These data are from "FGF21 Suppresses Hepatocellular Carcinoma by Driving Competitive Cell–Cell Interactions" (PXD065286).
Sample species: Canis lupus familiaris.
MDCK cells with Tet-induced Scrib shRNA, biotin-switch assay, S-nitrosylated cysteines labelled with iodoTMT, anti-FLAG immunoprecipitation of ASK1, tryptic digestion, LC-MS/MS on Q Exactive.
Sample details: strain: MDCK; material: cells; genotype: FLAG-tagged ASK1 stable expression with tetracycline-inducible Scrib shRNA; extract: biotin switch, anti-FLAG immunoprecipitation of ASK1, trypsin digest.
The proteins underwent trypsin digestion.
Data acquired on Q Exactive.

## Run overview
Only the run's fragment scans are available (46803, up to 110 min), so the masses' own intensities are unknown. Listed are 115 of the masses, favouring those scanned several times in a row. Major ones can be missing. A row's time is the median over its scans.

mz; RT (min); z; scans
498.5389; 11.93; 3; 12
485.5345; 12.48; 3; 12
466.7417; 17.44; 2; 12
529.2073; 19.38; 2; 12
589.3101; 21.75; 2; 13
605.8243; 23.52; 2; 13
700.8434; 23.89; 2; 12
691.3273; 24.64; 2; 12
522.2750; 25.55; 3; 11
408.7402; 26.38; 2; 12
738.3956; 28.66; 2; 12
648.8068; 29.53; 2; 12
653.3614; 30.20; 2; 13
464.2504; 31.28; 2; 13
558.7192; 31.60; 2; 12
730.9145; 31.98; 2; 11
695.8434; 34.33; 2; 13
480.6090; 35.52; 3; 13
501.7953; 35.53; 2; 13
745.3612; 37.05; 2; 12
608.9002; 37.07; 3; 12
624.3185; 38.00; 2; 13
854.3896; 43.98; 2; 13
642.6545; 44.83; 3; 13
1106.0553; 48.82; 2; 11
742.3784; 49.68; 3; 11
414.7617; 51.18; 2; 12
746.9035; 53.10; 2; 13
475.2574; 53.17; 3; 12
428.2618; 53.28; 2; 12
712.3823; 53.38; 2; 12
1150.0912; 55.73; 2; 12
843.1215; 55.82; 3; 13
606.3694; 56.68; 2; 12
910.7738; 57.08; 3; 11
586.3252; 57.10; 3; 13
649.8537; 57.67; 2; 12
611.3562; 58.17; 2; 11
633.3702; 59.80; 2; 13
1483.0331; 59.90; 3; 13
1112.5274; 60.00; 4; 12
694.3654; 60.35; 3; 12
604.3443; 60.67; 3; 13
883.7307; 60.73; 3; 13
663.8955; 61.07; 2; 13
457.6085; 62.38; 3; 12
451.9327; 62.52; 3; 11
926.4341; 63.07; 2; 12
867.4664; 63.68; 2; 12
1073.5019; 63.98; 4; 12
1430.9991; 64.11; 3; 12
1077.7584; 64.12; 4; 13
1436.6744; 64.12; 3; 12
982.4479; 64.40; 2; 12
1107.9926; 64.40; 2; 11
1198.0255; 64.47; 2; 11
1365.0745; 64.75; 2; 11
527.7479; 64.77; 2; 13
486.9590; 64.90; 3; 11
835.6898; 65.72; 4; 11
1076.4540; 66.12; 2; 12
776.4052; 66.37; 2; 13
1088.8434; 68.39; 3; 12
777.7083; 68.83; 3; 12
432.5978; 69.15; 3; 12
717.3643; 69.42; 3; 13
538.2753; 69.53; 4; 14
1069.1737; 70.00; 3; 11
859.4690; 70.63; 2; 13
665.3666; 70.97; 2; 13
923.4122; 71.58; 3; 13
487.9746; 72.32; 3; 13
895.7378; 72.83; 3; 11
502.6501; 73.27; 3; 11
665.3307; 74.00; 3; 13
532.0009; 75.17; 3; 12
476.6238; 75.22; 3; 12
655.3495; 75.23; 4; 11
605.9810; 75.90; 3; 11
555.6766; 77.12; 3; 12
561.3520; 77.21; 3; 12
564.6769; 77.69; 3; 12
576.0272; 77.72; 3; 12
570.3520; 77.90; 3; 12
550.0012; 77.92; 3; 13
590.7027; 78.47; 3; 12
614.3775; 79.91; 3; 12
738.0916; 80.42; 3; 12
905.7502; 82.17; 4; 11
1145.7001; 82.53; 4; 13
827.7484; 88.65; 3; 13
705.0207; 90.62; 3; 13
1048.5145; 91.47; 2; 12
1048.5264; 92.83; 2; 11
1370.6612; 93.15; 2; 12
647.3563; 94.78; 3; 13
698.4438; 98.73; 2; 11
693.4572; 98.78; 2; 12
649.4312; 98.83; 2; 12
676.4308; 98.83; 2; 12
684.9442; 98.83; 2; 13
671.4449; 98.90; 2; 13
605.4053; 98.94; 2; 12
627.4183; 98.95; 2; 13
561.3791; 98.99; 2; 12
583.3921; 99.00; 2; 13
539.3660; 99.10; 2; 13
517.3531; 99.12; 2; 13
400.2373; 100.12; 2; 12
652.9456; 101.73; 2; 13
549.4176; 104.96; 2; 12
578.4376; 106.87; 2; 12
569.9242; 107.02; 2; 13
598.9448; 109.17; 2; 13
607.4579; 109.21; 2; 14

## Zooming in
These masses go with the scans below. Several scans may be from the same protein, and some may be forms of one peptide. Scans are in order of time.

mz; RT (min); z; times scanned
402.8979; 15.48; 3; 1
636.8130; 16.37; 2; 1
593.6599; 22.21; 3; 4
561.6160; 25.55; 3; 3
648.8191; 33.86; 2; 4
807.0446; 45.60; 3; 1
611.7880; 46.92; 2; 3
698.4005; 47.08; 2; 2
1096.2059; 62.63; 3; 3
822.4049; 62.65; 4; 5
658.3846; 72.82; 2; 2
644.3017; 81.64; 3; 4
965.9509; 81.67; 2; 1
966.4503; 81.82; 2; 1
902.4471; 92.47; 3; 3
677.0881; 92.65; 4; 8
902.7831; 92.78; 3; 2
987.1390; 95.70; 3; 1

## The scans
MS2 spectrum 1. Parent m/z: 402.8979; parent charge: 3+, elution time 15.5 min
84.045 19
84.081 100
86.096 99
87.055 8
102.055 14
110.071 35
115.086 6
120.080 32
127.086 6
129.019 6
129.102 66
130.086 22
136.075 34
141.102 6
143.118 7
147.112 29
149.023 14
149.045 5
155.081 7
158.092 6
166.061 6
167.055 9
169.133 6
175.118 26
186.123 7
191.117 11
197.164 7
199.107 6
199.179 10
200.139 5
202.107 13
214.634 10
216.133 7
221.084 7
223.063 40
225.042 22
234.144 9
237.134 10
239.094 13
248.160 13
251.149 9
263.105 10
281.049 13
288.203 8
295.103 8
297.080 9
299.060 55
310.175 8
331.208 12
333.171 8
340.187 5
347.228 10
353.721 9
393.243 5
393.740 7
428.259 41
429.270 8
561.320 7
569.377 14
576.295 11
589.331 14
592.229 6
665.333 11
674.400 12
Ions assigned: no assignments
Match: unknown

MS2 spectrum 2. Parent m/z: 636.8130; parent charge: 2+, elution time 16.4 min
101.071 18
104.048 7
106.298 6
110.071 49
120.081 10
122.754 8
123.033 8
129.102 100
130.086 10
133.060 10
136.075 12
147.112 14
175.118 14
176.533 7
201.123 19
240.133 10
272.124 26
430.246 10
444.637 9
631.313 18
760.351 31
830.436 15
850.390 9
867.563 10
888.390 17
Ions assigned:
| m/z | ion |
|---|---|
| 129.102 | a2 |
| 760.351 | y7 |
| 272.124 | b3 |
| 101.071 | imm. Q |
| 631.313 | y6 |
| 175.118 | y1 |
Match: GVDLQENSPASR - 90%

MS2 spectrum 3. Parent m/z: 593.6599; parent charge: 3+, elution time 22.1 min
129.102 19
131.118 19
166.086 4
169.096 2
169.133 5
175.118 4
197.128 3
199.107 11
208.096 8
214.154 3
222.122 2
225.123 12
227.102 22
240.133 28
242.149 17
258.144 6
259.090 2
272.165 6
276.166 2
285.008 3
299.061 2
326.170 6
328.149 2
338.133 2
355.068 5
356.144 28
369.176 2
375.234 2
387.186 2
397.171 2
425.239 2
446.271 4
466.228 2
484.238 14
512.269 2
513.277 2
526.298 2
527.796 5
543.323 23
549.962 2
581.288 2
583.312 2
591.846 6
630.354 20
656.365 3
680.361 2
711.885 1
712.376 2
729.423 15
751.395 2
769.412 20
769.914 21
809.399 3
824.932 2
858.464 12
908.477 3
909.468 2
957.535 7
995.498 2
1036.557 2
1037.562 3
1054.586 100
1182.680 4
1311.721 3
Ions assigned:
| m/z | ion |
|---|---|
| 1054.586 | y10 |
| 240.133 | internal EK-H2O |
| 356.144 | internal PEE |
| 543.323 | y5 |
| 227.102 | internal PE |
| 769.914 | y14(2+) iso1 |
| 769.412 | y14(2+) |
| 630.354 | y6 |
| 242.149 | b2 |
| 729.423 | y7 |
| 484.238 | internal PEEK |
| 225.123 | b2-NH3 |
| 858.464 | y8 |
| 199.107 | internal PE-CO |
| 957.535 | y9 |
| 272.165 | y5(2+) |
| 258.144 | internal EK |
| 326.170 | internal PVE |
| 591.846 | y11(2+) |
| 527.796 | y10(2+) |
| 169.133 | internal PV-CO |
| 175.118 | y1 |
| 446.271 | y4 |
| 1182.680 | y11 |
| 197.128 | internal PV |
| 1311.721 | y12 |
| 214.154 | a2 |
| 656.365 | y12(2+) |
| 1037.562 | y10-NH3 |
| 526.298 | y5-NH3 |
| 375.234 | y3 |
| 276.166 | y2 |
| 369.176 | internal EEK-H2O |
| 680.361 | internal PEEKPV |
| 425.239 | internal PVEV |
| 387.186 | internal EEK |
| 581.288 | internal PEEKP |
| 824.932 | y15-NH3(2+) |
| 338.133 | internal PEE-H2O |
| 259.090 | internal EE |
| 712.376 | y13-NH3(2+) |
| 513.277 | y14(3+) |
| 512.269 | internal PVEVS |
| 169.096 | internal PA |
| 711.885 | y13-H2O(2+) |
Match: IQPEEKPVEVSPAVTR - 99%

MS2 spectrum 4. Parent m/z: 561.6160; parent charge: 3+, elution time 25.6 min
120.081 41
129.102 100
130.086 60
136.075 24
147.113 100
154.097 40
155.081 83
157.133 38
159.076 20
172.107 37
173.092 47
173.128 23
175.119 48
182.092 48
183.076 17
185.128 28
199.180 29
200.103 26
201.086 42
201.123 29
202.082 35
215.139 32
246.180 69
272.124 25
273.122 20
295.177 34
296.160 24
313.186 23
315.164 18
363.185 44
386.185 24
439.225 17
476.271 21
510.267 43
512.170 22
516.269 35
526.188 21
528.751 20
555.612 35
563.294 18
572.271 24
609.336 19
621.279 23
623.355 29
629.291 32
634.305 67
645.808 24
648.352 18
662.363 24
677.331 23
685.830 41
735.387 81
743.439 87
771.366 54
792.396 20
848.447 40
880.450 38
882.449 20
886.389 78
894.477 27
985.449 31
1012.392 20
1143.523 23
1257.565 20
Ions assigned:
| m/z | ion |
|---|---|
| 129.102 | y1-H2O |
| 147.113 | y1 |
| 886.389 | y8 |
| 246.180 | y2 |
| 634.305 | y6 |
| 130.086 | y1-NH3 |
| 771.366 | y7 |
| 182.092 | b2-H2O |
| 685.830 | y13(2+) |
| 157.133 | internal AL-CO |
| 172.107 | a2 |
| 516.269 | b10-H2O(2+) |
| 555.612 | p-H2O(3+) |
| 202.082 | internal NS |
| 295.177 | b3-H2O |
| 629.291 | y12(2+) |
| 985.449 | y9 |
| 185.128 | internal AL |
| 894.477 | b9-H2O |
| 200.103 | b2 |
| 645.808 | b13-H2O(2+) |
| 386.185 | y7(2+) |
| 296.160 | b3-NH3 |
| 572.271 | y11(2+) |
| 313.186 | b3 |
| 1143.523 | y11 |
| 159.076 | internal SA |
| 528.751 | y10(2+) |
| 1257.565 | y12 |
| 609.336 | b6-H2O |
| 315.164 | internal LNS |
| 183.076 | b2-NH3 |
Match: QALLNSAVDHGSDEVK - 99%
Probably co-isolated: EAALSTALSEK/2 at m/z 560.30, with b2 201.086, b3 272.124, y3 363.185, y4 476.271, y6 648.352, y7 735.387

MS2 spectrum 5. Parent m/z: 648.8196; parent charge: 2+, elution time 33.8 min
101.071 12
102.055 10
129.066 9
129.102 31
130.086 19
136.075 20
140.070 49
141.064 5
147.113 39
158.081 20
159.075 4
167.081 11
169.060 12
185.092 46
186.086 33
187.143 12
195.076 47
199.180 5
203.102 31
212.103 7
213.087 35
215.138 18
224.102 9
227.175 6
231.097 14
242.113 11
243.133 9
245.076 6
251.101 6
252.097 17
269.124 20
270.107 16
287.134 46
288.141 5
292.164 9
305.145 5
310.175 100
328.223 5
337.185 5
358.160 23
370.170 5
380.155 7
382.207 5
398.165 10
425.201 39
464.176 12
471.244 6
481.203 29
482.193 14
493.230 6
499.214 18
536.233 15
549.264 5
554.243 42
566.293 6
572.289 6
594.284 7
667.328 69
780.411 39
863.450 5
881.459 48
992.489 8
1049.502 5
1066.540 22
Ions assigned:
| m/z | ion |
|---|---|
| 310.175 | y2 |
| 667.328 | y5 |
| 881.459 | y7 |
| 287.134 | internal TGQ |
| 554.243 | y4 |
| 780.411 | y6 |
| 147.113 | y1 |
| 425.201 | y3 |
| 213.087 | b2-H2O |
| 186.086 | internal GQ |
| 129.102 | y1-H2O |
| 203.102 | a2 |
| 358.160 | internal LED |
| 1066.540 | y9 |
| 269.124 | internal TGQ-H2O |
| 136.075 | imm. Y |
| 130.086 | y1-NH3 |
| 215.138 | internal TL |
| 499.214 | b5-H2O |
| 270.107 | b3-H2O |
| 536.233 | y4-H2O |
| 231.097 | b2 |
| 101.071 | imm. Q |
| 187.143 | internal TL-CO |
| 398.165 | b4-H2O |
| 102.055 | a1 |
| 292.164 | y2-H2O |
| 243.133 | internal LE |
| 992.489 | y8-NH3 |
| 227.175 | internal LL |
| 471.244 | internal LLED |
| 245.076 | internal ED |
| 328.223 | internal TLL |
| 199.180 | internal LL-CO |
| 141.064 | internal TG-H2O |
| 863.450 | y7-H2O |
| 1049.502 | y9-NH3 |
| 159.075 | internal TG |
Match: ETGQTLLEDYK - 99%

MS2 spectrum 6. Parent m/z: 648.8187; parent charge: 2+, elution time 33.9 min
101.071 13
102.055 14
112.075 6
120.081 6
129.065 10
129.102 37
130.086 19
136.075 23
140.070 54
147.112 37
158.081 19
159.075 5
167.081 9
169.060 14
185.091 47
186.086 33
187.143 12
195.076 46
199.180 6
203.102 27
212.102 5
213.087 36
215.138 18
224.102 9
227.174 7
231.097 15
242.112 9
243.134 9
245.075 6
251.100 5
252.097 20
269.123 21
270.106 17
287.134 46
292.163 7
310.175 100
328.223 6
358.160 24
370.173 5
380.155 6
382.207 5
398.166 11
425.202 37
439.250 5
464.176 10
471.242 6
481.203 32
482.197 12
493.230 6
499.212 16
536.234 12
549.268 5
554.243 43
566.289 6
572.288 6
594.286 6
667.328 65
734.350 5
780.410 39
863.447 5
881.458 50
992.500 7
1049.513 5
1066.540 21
The same precursor as scan 5 and at about the same time. The peaks in common include scan 5's y1, y2, y3, y4, y5, y6, y7 and y9.
Ions assigned:
| m/z | ion |
|---|---|
| 310.175 | y2 |
| 667.328 | y5 |
| 881.458 | y7 |
| 287.134 | internal TGQ |
| 554.243 | y4 |
| 780.410 | y6 |
| 425.202 | y3 |
| 129.102 | y1-H2O |
| 147.112 | y1 |
| 213.087 | b2-H2O |
| 186.086 | internal GQ |
| 203.102 | a2 |
| 358.160 | internal LED |
| 136.075 | imm. Y |
| 1066.540 | y9 |
| 269.123 | internal TGQ-H2O |
| 130.086 | y1-NH3 |
| 215.138 | internal TL |
| 270.106 | b3-H2O |
| 499.212 | b5-H2O |
| 231.097 | b2 |
| 102.055 | a1 |
| 101.071 | imm. Q |
| 187.143 | internal TL-CO |
| 536.234 | y4-H2O |
| 398.166 | b4-H2O |
| 243.134 | internal LE |
| 292.163 | y2-H2O |
| 227.174 | internal LL |
| 471.242 | internal LLED |
| 245.075 | internal ED |
| 328.223 | internal TLL |
| 199.180 | internal LL-CO |
| 863.447 | y7-H2O |
| 159.075 | internal TG |
| 1049.513 | y9-NH3 |
Match: ETGQTLLEDYK - 99%

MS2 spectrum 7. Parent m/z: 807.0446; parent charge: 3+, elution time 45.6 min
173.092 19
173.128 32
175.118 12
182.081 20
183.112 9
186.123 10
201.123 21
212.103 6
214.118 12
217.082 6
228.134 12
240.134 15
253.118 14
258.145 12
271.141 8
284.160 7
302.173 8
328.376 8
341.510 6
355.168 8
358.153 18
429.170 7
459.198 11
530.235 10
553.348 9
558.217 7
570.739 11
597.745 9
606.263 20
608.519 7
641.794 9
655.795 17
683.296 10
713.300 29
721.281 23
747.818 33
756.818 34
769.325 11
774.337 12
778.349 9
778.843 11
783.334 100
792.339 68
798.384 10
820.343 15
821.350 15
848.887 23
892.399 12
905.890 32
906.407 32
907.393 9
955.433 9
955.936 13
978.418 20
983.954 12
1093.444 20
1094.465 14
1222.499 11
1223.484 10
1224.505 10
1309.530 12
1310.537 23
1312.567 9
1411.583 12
Ions assigned:
| m/z | ion |
|---|---|
| 783.334 | b16-H2O(2+) |
| 792.339 | b16(2+) |
| 756.818 | b15(2+) |
| 747.818 | b15-H2O(2+) |
| 905.890 | b18(2+) |
| 173.128 | internal VT-CO |
| 713.300 | b14(2+) |
| 848.887 | b17(2+) |
| 201.123 | internal VT |
| 606.263 | b12(2+) |
| 182.081 | y1 |
| 173.092 | internal TA |
| 358.153 | b3 |
| 655.795 | b13(2+) |
| 240.134 | internal GVT-H2O |
| 253.118 | y2 |
| 955.936 | b19(2+) iso1 |
| 228.134 | internal IN |
| 214.118 | internal NV |
| 983.954 | b20(2+) |
| 258.145 | internal GVT |
| 459.198 | b4 |
| 769.325 | b8-H2O |
| 570.739 | b11(2+) |
| 186.123 | internal NV-CO |
| 530.235 | b5 |
| 183.112 | internal VT-H2O |
| 955.433 | b19(2+) |
| 271.141 | internal NVG |
Match: YGHTAGEATHDAVDSAINVGVTAY - 99%

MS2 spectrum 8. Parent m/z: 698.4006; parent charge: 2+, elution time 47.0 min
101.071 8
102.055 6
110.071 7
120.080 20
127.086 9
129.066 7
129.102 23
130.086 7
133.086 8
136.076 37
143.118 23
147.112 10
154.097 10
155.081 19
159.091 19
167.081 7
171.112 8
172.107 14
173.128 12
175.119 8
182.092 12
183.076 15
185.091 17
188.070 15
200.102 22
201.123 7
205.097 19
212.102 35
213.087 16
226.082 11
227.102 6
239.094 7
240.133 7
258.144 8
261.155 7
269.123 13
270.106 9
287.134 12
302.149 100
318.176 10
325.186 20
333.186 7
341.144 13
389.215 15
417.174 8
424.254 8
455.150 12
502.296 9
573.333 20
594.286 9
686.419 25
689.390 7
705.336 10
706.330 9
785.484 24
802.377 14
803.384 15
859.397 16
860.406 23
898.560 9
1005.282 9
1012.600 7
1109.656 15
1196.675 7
Ions assigned:
| m/z | ion |
|---|---|
| 686.419 | y7 |
| 785.484 | y8 |
| 129.102 | y1-H2O |
| 200.102 | b2 |
| 573.333 | y6 |
| 325.186 | internal PNI |
| 1109.656 | y11 |
| 389.215 | y4 |
| 183.076 | b2-NH3 |
| 172.107 | a2 |
| 269.123 | b3-H2O |
| 182.092 | b2-H2O |
| 287.134 | b3 |
| 147.112 | y1 |
| 318.176 | y3 |
| 270.106 | b3-NH3 |
| 898.560 | y9 |
| 502.296 | y5 |
| 594.286 | b6-NH3 |
| 101.071 | a1 |
| 424.254 | internal PNIV |
| 130.086 | y1-NH3 |
| 689.390 | p-H2O(2+) |
| 261.155 | y2 |
Match: QASPNIVIALAGNK - 99%

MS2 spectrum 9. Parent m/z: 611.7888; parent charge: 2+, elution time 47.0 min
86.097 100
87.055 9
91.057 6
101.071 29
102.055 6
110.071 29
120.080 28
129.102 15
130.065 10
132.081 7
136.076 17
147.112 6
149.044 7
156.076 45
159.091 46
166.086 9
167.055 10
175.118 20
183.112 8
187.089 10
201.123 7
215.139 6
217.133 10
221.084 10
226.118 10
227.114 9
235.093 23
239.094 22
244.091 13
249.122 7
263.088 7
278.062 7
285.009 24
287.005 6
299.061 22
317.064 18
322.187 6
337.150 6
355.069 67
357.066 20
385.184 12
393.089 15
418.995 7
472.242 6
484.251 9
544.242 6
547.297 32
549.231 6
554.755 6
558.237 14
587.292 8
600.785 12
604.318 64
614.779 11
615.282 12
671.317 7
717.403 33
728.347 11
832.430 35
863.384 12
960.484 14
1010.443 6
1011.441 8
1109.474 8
Ions assigned:
| m/z | ion |
|---|---|
| 86.097 | imm. L/I |
| 604.318 | y6 |
| 832.430 | y8 |
| 717.403 | y7 |
| 547.297 | y5 |
| 101.071 | imm. Q |
| 120.080 | imm. F |
| 235.093 | a2 |
| 175.118 | y1 |
| 393.089 | internal C[+45.9877]QD |
| 960.484 | y9 |
| 226.118 | internal PGA |
| 1109.474 | y10 |
| 587.292 | y6-NH3 |
| 263.088 | b2 |
| 322.187 | y2 |
Match: LC[+45.9877]QDLGPGAFR - 90%

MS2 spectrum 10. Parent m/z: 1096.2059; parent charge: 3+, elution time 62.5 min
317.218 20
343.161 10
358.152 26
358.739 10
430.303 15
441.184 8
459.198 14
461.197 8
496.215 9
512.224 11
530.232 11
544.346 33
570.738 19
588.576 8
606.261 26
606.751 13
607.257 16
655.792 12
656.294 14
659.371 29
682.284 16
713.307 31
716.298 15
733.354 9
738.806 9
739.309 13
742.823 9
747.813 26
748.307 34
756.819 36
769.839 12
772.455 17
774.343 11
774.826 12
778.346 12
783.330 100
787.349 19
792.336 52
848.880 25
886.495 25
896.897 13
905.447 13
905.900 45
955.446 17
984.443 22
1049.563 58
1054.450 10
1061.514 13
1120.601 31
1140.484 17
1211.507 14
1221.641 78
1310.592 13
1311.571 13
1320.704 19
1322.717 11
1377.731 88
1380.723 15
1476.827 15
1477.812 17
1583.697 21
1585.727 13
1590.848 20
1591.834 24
Compared with scan 7, this peptide measures about 867.48 Da heavier. The peaks in common include that scan's b12(2+), b13(2+), b14(2+), b15(2+), b16(2+), b17(2+), b18(2+) and b19(2+). Shifted by that mass: that scan's y1 to 1049.563 (y9 here), y2 to 1120.601 (y10 here).
Ions assigned:
| m/z | ion |
|---|---|
| 783.330 | b16-H2O(2+) |
| 1377.731 | y13 |
| 1221.641 | y11 |
| 1049.563 | y9 |
| 792.336 | b16(2+) |
| 905.900 | b18(2+) |
| 756.819 | b15(2+) |
| 544.346 | y5 |
| 1120.601 | y10 |
| 713.307 | b14(2+) |
| 659.371 | y6 |
| 606.261 | b12(2+) |
| 747.813 | b15-H2O(2+) |
| 358.152 | b3 |
| 886.495 | y8 |
| 848.880 | b17(2+) |
| 1583.697 | b16 |
| 1590.848 | y15 |
| 317.218 | y3 |
| 1320.704 | y12 |
| 787.349 | b8 |
| 570.738 | b11(2+) |
| 772.455 | y7 |
| 1140.484 | b11 |
| 955.446 | b19(2+) |
| 716.298 | b7 |
| 430.303 | y4 |
| 1476.827 | y14 |
| 459.198 | b4 |
| 1211.507 | b12 |
| 656.294 | b13(2+) iso1 |
| 896.897 | b18-H2O(2+) |
| 1310.592 | b13 |
| 655.792 | b13(2+) |
| 512.224 | b5-H2O |
| 530.232 | b5 |
| 343.161 | internal NID |
| 441.184 | b4-H2O |
Match: YGHTAGEATHDAVDSAINVGVTAYNIDNIGIK - 99%

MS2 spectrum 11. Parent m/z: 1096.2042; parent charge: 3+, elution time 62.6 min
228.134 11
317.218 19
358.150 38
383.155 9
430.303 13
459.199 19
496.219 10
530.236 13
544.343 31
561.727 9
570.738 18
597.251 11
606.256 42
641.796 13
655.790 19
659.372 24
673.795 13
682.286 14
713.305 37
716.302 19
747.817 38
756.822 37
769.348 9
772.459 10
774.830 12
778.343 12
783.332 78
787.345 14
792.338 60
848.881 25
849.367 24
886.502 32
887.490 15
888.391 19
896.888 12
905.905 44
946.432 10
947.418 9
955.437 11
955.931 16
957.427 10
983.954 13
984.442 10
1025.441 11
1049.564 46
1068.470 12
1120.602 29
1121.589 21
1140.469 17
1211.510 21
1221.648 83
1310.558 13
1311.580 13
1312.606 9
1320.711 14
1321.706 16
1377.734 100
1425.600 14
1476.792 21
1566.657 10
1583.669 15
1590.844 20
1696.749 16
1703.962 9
Same precursor as scan 10 and at about the same time. The peaks in common include that scan's y7, y8, y9, y10, y11, y12, y13 and y15.
Ions assigned:
| m/z | ion |
|---|---|
| 1377.734 | y13 |
| 1221.648 | y11 |
| 783.332 | b16-H2O(2+) |
| 792.338 | b16(2+) |
| 1049.564 | y9 |
| 905.905 | b18(2+) |
| 606.256 | b12(2+) |
| 747.817 | b15-H2O(2+) |
| 358.150 | b3 |
| 756.822 | b15(2+) |
| 713.305 | b14(2+) |
| 886.502 | y8 |
| 544.343 | y5 |
| 1120.602 | y10 |
| 848.881 | b17(2+) |
| 659.372 | y6 |
| 1211.510 | b12 |
| 1476.792 | y14 |
| 1590.844 | y15 |
| 655.790 | b13(2+) |
| 459.199 | b4 |
| 317.218 | y3 |
| 716.302 | b7 |
| 888.391 | b9 |
| 570.738 | b11(2+) |
| 1140.469 | b11 |
| 1696.749 | b17 |
| 1321.706 | y12 iso1 |
| 955.931 | b19(2+) iso1 |
| 1583.669 | b16 |
| 1425.600 | b14 |
| 787.345 | b8 |
| 1320.711 | y12 |
| 530.236 | b5 |
| 1310.558 | b13 |
| 430.303 | y4 |
| 983.954 | b20(2+) |
| 896.888 | b18-H2O(2+) |
| 228.134 | internal IN |
| 1025.441 | b10 |
| 955.437 | b19(2+) |
| 597.251 | b12-H2O(2+) |
| 772.459 | y7 |
| 946.432 | b19-H2O(2+) |
| 561.727 | b11-H2O(2+) |
Match: YGHTAGEATHDAVDSAINVGVTAYNIDNIGIK - 99%

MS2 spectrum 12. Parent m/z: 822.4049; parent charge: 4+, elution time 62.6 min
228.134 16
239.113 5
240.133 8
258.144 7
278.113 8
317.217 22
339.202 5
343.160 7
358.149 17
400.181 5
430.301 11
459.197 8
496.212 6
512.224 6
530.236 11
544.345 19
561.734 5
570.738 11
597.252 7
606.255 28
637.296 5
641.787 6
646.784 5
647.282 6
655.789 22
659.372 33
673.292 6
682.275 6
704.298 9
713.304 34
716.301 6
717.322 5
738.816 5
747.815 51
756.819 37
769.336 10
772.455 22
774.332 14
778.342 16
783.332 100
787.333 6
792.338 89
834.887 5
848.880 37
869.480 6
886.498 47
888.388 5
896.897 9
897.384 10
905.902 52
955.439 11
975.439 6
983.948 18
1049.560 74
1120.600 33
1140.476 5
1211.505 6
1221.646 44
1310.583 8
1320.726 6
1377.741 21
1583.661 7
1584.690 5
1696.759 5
Same neutral mass as scan 11, in a different charge state and at about the same time. Recurring here: scan 11's y6, y7, y8, y9, y10, y11, y12 and y13.
Ions assigned:
| m/z | ion |
|---|---|
| 783.332 | b16-H2O(2+) |
| 792.338 | b16(2+) |
| 1049.560 | y9 |
| 905.902 | b18(2+) |
| 747.815 | b15-H2O(2+) |
| 886.498 | y8 |
| 1221.646 | y11 |
| 848.880 | b17(2+) |
| 756.819 | b15(2+) |
| 713.304 | b14(2+) |
| 659.372 | y6 |
| 1120.600 | y10 |
| 606.255 | b12(2+) |
| 655.789 | b13(2+) |
| 772.455 | y7 |
| 317.217 | y3 |
| 1377.741 | y13 |
| 544.345 | y5 |
| 983.948 | b20(2+) |
| 358.149 | b3 |
| 228.134 | internal IN |
| 430.301 | y4 |
| 570.738 | b11(2+) |
| 955.439 | b19(2+) |
| 530.236 | b5 |
| 897.384 | b18-NH3(2+) |
| 896.897 | b18-H2O(2+) |
| 704.298 | b14-H2O(2+) |
| 459.197 | b4 |
| 1310.583 | b13 |
| 278.113 | internal YN |
| 240.133 | internal GVT-H2O |
| 597.252 | b12-H2O(2+) |
| 258.144 | internal GVT |
| 343.160 | internal NID |
| 1583.661 | b16 |
| 1320.726 | y12 |
| 716.301 | b7 |
| 787.333 | b8 |
| 647.282 | b13-H2O(2+) iso1 |
| 1211.505 | b12 |
| 512.224 | b5-H2O |
| 975.439 | b20-NH3(2+) |
| 869.480 | y8-NH3 |
| 1696.759 | b17 |
| 400.181 | internal DNIG |
| 888.388 | b9 |
| 561.734 | b11-H2O(2+) |
| 239.113 | internal HT |
| 637.296 | b19(3+) |
| 1140.476 | b11 |
| 646.784 | b13-H2O(2+) |
Match: YGHTAGEATHDAVDSAINVGVTAYNIDNIGIK - 99%

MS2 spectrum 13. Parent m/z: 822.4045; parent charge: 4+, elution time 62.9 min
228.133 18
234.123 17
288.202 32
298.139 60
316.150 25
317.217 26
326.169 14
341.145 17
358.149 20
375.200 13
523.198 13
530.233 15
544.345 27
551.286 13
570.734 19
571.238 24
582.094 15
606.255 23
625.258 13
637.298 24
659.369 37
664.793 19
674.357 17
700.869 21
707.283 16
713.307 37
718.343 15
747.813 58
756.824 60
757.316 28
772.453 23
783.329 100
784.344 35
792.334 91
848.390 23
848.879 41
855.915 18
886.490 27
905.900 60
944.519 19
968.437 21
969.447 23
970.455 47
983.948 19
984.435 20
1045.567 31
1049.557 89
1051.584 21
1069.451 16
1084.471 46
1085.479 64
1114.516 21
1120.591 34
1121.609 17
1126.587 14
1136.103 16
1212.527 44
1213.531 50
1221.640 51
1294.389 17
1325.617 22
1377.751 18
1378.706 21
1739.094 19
The same precursor as scan 12 and at about the same time. The peaks in common include that scan's y3, y5, y6, y7, y8, y9, y10 and y11.
Ions assigned:
| m/z | ion |
|---|---|
| 783.329 | b16-H2O(2+) |
| 792.334 | b16(2+) |
| 1049.557 | y9 |
| 756.824 | b15(2+) |
| 905.900 | b18(2+) |
| 747.813 | b15-H2O(2+) |
| 1221.640 | y11 |
| 848.879 | b17(2+) |
| 713.307 | b14(2+) |
| 659.369 | y6 |
| 1120.591 | y10 |
| 544.345 | y5 |
| 886.490 | y8 |
| 317.217 | y3 |
| 637.298 | b19(3+) |
| 571.238 | b11(2+) iso1 |
| 606.255 | b12(2+) |
| 772.453 | y7 |
| 358.149 | b3 |
| 983.948 | b20(2+) |
| 570.734 | b11(2+) |
| 228.133 | internal IN |
| 530.233 | b5 |
Match: YGHTAGEATHDAVDSAINVGVTAYNIDNIGIK - 99%

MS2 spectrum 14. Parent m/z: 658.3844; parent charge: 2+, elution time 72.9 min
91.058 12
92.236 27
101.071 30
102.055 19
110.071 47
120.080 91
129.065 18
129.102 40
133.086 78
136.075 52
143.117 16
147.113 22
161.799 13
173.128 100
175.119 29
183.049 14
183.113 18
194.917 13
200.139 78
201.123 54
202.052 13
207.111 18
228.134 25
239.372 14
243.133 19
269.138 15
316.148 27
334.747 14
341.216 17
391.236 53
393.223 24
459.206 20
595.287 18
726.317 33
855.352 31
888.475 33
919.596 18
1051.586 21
Ions assigned: no assignments
Match: none found

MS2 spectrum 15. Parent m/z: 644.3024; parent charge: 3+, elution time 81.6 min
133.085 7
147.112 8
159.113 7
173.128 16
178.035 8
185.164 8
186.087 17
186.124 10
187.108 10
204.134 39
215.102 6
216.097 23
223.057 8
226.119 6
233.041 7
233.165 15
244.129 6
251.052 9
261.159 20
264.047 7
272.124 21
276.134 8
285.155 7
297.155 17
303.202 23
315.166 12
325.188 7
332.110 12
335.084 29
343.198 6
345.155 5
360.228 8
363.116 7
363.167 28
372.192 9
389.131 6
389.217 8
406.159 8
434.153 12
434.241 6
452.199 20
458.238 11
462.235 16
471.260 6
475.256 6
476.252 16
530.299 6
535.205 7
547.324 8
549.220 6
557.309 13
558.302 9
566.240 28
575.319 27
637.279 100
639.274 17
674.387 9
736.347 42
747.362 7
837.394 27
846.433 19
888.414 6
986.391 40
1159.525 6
Ions assigned:
| m/z | ion |
|---|---|
| 637.279 | y6 |
| 736.347 | y7 |
| 986.391 | y9 |
| 204.134 | y2 |
| 335.084 | internal ANC[+45.9877] |
| 363.167 | internal SQF |
| 566.240 | y5 |
| 575.319 | b5 |
| 837.394 | y8 |
| 303.202 | y3 |
| 216.097 | internal SQ |
| 272.124 | internal VDG |
| 452.199 | y4 |
| 261.159 | internal FL |
| 846.433 | b8 |
| 186.087 | internal AN |
| 297.155 | b3-H2O |
| 462.235 | b4 |
| 476.252 | internal SQFL |
| 233.165 | internal FL-CO |
| 557.309 | b5-H2O |
| 315.166 | b3 |
| 434.153 | internal VANC[+45.9877] |
| 187.108 | b2 |
| 186.124 | y2-H2O |
| 674.387 | b6 |
| 251.052 | internal C[+45.9877]T |
| 360.228 | internal FLV |
| 147.112 | y1 |
| 547.324 | a5 |
| 389.217 | internal QFL |
| 276.134 | internal QF |
| 223.057 | internal C[+45.9877]T-CO |
| 363.116 | internal NC[+45.9877]V |
| 285.155 | internal VAN |
| 233.041 | internal C[+45.9877]T-H2O |
| 159.113 | a2 |
| 264.047 | internal NC[+45.9877] |
| 475.256 | internal FLVD |
| 215.102 | internal VD |
| 434.241 | a4 |
| 549.220 | y5-NH3 |
| 345.155 | internal SQF-H2O |
Match: VSQFLVDGVC[+45.9877]TVANC[+45.9877]VGK - 90%

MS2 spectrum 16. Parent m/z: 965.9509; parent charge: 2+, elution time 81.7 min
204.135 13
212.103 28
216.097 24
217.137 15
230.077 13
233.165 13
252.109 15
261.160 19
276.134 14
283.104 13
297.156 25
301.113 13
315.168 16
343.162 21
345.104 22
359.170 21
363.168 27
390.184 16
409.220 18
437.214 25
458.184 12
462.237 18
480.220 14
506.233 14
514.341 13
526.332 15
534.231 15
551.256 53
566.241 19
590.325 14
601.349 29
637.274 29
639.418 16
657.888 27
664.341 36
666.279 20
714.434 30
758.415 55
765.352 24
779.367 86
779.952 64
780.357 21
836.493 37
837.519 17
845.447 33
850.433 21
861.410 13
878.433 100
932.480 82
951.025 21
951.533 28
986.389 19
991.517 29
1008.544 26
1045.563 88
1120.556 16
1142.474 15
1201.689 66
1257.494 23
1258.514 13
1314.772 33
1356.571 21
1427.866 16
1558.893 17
Same neutral mass as scan 15, in a different charge state and at about the same time. Shared peaks include that scan's b3, b4, y2, y5, y6 and y9.
Ions assigned:
| m/z | ion |
|---|---|
| 637.274 | y6 |
| 297.156 | b3-H2O |
| 1257.494 | y12 |
| 1356.571 | y13 |
| 566.241 | y5 |
| 986.389 | y9 |
| 462.237 | b4 |
| 315.168 | b3 |
| 534.231 | y10-H2O(2+) |
| 1142.474 | y11 |
| 204.135 | y2 |
Match: VSQFLVDGVC[+45.9877]TVANC[+45.9877]VGK - 90%

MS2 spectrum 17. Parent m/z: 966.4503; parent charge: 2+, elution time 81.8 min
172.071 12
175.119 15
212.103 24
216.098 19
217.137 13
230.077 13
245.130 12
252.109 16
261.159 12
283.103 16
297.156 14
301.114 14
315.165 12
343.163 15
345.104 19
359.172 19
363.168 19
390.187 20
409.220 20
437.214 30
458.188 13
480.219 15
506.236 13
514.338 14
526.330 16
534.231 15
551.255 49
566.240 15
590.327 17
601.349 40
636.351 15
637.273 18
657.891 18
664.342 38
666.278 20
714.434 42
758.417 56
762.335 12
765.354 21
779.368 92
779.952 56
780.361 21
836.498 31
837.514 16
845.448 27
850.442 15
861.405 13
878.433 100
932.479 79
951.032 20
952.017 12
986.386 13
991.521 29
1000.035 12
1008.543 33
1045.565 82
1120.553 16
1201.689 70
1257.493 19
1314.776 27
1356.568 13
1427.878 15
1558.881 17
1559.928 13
Ions assigned:
| m/z | ion |
|---|---|
| 1257.493 | y12 |
| 637.273 | y6 |
| 534.231 | y10-H2O(2+) |
| 566.240 | y5 |
| 297.156 | b3-H2O |
| 1356.568 | y13 |
| 986.386 | y9 |
| 315.165 | b3 |
Match: VSQFLVDGVC[+45.9877]TVANC[+45.9877]VGK via the M+1 peak - 70%

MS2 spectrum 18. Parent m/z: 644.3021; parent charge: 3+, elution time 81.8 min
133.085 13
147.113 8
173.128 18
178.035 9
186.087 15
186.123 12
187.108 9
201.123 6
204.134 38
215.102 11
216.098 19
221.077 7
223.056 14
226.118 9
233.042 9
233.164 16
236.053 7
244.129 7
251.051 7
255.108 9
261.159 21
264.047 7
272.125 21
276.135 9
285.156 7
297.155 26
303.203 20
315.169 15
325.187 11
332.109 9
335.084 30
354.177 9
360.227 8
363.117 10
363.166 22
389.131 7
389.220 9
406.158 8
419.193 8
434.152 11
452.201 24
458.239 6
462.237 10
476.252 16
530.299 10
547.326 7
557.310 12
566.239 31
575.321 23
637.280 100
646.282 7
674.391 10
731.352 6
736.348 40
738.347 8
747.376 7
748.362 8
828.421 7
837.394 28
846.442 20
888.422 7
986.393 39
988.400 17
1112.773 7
The same precursor as scan 15 and at about the same time. Shared peaks include scan 15's y2, y3, y4, y5, y6, y7, y8 and y9.
Ions assigned:
| m/z | ion |
|---|---|
| 637.280 | y6 |
| 736.348 | y7 |
| 986.393 | y9 |
| 204.134 | y2 |
| 566.239 | y5 |
| 335.084 | internal ANC[+45.9877] |
| 837.394 | y8 |
| 297.155 | b3-H2O |
| 452.201 | y4 |
| 575.321 | b5 |
| 363.166 | internal SQF |
| 272.125 | internal VDG |
| 261.159 | internal FL |
| 303.203 | y3 |
| 846.442 | b8 |
| 216.098 | internal SQ |
| 173.128 | internal TV-CO |
| 233.164 | internal FL-CO |
| 476.252 | internal SQFL |
| 315.169 | b3 |
| 186.087 | internal AN |
| 223.056 | internal C[+45.9877]T-CO |
| 186.123 | y2-H2O |
| 557.310 | b5-H2O |
| 434.152 | internal VANC[+45.9877] |
| 215.102 | internal VD |
| 363.117 | internal NC[+45.9877]V |
| 674.391 | b6 |
| 462.237 | b4 |
| 233.042 | internal C[+45.9877]T-H2O |
| 276.135 | internal QF |
| 389.220 | internal QFL |
| 187.108 | b2 |
| 360.227 | internal FLV |
| 147.113 | y1 |
| 264.047 | internal NC[+45.9877] |
| 828.421 | b8-H2O |
| 251.051 | internal C[+45.9877]T |
| 285.156 | internal VAN |
| 547.326 | a5 |
| 236.053 | internal NC[+45.9877]-CO |
| 201.123 | internal TV |
Match: VSQFLVDGVC[+45.9877]TVANC[+45.9877]VGK - 90%

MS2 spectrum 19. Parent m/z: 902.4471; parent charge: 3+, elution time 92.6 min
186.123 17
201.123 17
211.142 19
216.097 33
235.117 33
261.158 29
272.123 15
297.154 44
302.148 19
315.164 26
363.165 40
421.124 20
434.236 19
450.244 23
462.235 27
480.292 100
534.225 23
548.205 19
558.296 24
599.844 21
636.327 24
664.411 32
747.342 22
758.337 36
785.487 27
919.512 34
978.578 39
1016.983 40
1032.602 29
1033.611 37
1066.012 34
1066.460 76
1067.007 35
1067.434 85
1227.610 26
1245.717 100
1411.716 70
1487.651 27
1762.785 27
Against scan 16, the neutral mass is about 774.43 Da heavier. Recurring here: that scan's b3 and b4. Shifted by that mass: that scan's y2 to 978.578 (y9 here), y6 to 1411.716 (y13 here).
Ions assigned:
| m/z | ion |
|---|---|
| 480.292 | y4 |
| 1411.716 | y13 |
| 297.154 | b3-H2O |
| 363.165 | internal SQF |
| 978.578 | y9 |
| 1066.012 | y20(2+) |
| 664.411 | y6 |
| 462.235 | b4 |
| 315.164 | b3 |
| 558.296 | b5-NH3 |
| 421.124 | internal DGVC[+45.9877] |
| 434.236 | a4 |
| 272.123 | internal VDG |
Match: VSQFLVDGVC[+45.9877]TVANC[+45.9877]VGKELAPHVK - 90%

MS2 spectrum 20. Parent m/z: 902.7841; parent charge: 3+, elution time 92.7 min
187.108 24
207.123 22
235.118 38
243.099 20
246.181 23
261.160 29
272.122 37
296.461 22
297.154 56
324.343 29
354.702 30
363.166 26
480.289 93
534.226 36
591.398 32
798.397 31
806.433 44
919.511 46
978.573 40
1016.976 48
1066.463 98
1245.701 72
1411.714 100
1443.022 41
Ions assigned:
| m/z | ion |
|---|---|
| 1411.714 | y13 |
| 480.289 | y4 |
| 297.154 | b3-H2O |
| 978.573 | y9 |
| 272.122 | internal VDG |
| 363.166 | internal SQF |
| 187.108 | b2 |
| 246.181 | y2 |
Match: VSQFLVDGVC[+45.9877]TVANC[+45.9877]VGKELAPHVK via the M+1 peak - 90%

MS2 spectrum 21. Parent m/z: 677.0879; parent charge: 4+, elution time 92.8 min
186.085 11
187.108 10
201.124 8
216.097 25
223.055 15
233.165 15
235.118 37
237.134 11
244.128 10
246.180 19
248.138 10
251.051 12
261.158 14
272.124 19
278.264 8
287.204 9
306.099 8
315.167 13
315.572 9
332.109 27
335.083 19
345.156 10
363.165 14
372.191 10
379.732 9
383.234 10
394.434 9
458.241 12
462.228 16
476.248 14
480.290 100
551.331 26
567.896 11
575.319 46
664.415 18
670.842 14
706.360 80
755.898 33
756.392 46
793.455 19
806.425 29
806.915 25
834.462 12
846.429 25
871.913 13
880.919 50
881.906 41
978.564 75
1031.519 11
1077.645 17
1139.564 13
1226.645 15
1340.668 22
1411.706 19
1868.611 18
The same neutral mass as scan 19, in a different charge state and at about the same time. Recurring here: scan 19's b3, b4, y4, y6, y9 and y13.
Ions assigned:
| m/z | ion |
|---|---|
| 480.290 | y4 |
| 706.360 | y13(2+) |
| 978.564 | y9 |
| 880.919 | y16(2+) |
| 575.319 | b5 |
| 235.118 | internal PH |
| 755.898 | y14(2+) |
| 806.425 | y15(2+) |
| 551.331 | y5 |
| 216.097 | internal SQ |
| 846.429 | b8 |
| 1340.668 | y12 |
| 1411.706 | y13 |
| 335.083 | internal ANC[+45.9877] |
| 246.180 | y2 |
| 272.124 | internal VDG |
| 793.455 | y7 |
| 664.415 | y6 |
| 1077.645 | y10 |
| 462.228 | b4 |
| 1226.645 | y11 |
| 233.165 | internal FL-CO |
| 223.055 | internal C[+45.9877]T-CO |
| 670.842 | y12(2+) |
| 363.165 | internal SQF |
| 476.248 | internal SQFL |
| 261.158 | internal FL |
| 871.913 | y16-H2O(2+) |
| 315.167 | b3 |
| 251.051 | internal C[+45.9877]T |
| 186.085 | internal AN |
| 237.134 | internal HV |
| 345.156 | internal SQF-H2O |
| 187.108 | b2 |
| 383.234 | y3 |
| 201.124 | internal TV |
Match: VSQFLVDGVC[+45.9877]TVANC[+45.9877]VGKELAPHVK - 90%

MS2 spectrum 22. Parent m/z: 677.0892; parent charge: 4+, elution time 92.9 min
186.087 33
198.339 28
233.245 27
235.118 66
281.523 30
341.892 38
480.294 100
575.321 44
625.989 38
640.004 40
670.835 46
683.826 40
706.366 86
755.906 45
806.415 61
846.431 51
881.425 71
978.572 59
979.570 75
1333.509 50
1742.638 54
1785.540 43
The same precursor as scan 21 and at about the same time. Shared peaks include that scan's b5, b8, y4, y9, y12(2+), y13(2+), y14(2+) and y15(2+).
Ions assigned:
| m/z | ion |
|---|---|
| 480.294 | y4 |
| 706.366 | y13(2+) |
| 235.118 | internal PH |
| 806.415 | y15(2+) |
| 978.572 | y9 |
| 846.431 | b8 |
| 670.835 | y12(2+) |
| 755.906 | y14(2+) |
| 575.321 | b5 |
| 186.087 | internal AN |
Match: VSQFLVDGVC[+45.9877]TVANC[+45.9877]VGKELAPHVK - 90%

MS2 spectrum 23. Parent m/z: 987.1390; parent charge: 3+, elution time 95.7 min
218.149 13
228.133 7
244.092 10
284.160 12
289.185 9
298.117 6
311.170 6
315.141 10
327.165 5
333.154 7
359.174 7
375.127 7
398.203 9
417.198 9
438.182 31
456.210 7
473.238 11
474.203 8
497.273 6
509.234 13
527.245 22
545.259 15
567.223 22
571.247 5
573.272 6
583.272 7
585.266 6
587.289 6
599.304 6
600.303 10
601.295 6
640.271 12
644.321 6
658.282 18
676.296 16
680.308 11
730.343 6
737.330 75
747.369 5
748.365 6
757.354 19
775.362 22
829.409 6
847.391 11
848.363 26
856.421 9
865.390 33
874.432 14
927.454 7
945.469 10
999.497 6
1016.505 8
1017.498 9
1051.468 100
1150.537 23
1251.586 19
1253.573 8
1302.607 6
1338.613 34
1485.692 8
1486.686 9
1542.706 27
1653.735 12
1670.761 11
Ions assigned:
| m/z | ion |
|---|---|
| 1051.468 | y9 |
| 737.330 | y7 |
| 1338.613 | y12 |
| 865.390 | y8 |
| 438.182 | y4 |
| 1542.706 | y14 |
| 848.363 | y8-NH3 |
| 1150.537 | y10 |
| 567.223 | y5 |
| 775.362 | b8 |
| 527.245 | b6-H2O |
| 757.354 | b8-H2O |
| 1251.586 | y11 |
| 658.282 | b7-H2O |
| 676.296 | b7 |
| 545.259 | b6 |
| 874.432 | b9 |
| 218.149 | y2 |
| 284.160 | b3-H2O |
| 1653.735 | y15-NH3 |
| 1670.761 | y15 |
| 680.308 | y6 |
| 945.469 | b10 |
| 244.092 | internal DGA |
| 417.198 | b4 |
| 856.421 | b9-H2O |
| 1486.686 | y13 iso1 |
| 289.185 | y3 |
| 1016.505 | b11 |
| 1485.692 | y13 |
| 359.174 | internal GAMV |
| 228.133 | internal VQ |
| 927.454 | b10-H2O |
| 333.154 | internal QGF |
| 456.210 | b5-H2O |
| 747.369 | a8 |
Match: STLDGAMVVAASSVQGFSTVWQGLEC[+45.9877]AAK - 90%

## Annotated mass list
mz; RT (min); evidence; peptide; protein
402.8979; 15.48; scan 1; unknown; -
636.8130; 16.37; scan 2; GVDLQENSPASR; RAB5C
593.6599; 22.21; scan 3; IQPEEKPVEVSPAVTR; SPART
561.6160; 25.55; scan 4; QALLNSAVDHGSDEVK; T-complex protein 1 subunit beta (A0A8C0QNN5)
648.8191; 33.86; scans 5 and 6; ETGQTLLEDYK; SPART
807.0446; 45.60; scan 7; YGHTAGEATHDAVDSAINVGVTAY; SPART
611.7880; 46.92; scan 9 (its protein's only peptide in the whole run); LC[+45.9877]QDLGPGAFR; SERPINF2 (rests on one peptide)
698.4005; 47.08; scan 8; QASPNIVIALAGNK; RAB5C
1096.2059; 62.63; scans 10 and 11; YGHTAGEATHDAVDSAINVGVTAYNIDNIGIK; SPART
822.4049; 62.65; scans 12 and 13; YGHTAGEATHDAVDSAINVGVTAYNIDNIGIK; SPART
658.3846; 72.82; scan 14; unknown; -
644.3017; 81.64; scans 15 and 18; VSQFLVDGVC[+45.9877]TVANC[+45.9877]VGK; SPART
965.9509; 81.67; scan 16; VSQFLVDGVC[+45.9877]TVANC[+45.9877]VGK; SPART
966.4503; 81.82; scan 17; VSQFLVDGVC[+45.9877]TVANC[+45.9877]VGK via the M+1 peak (uncertain); SPART, if the peptide is right
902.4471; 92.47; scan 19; VSQFLVDGVC[+45.9877]TVANC[+45.9877]VGKELAPHVK; SPART
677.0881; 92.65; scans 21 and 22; VSQFLVDGVC[+45.9877]TVANC[+45.9877]VGKELAPHVK; SPART
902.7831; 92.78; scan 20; VSQFLVDGVC[+45.9877]TVANC[+45.9877]VGKELAPHVK via the M+1 peak; SPART
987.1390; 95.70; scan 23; STLDGAMVVAASSVQGFSTVWQGLEC[+45.9877]AAK; SPART

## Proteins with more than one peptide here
- Scans 2 and 8: 2 peptides of Ras-related protein Rab-5C (RAB5C, P51147). These scans cover residues 122-135 and 199-210 of its 216 residues.
- Scans 3, 5, 6, 7, 10, 11, 12, 13, 15, 16, 18, 19, 20, 21, 22 and 23: 7 peptides of Spartin (SPART, A0A8C0S5V0). These scans cover residues 542-557, 572-596, 615-643, 661-692 and 701-711 of its 750 residues. Scan 17 may belong here too.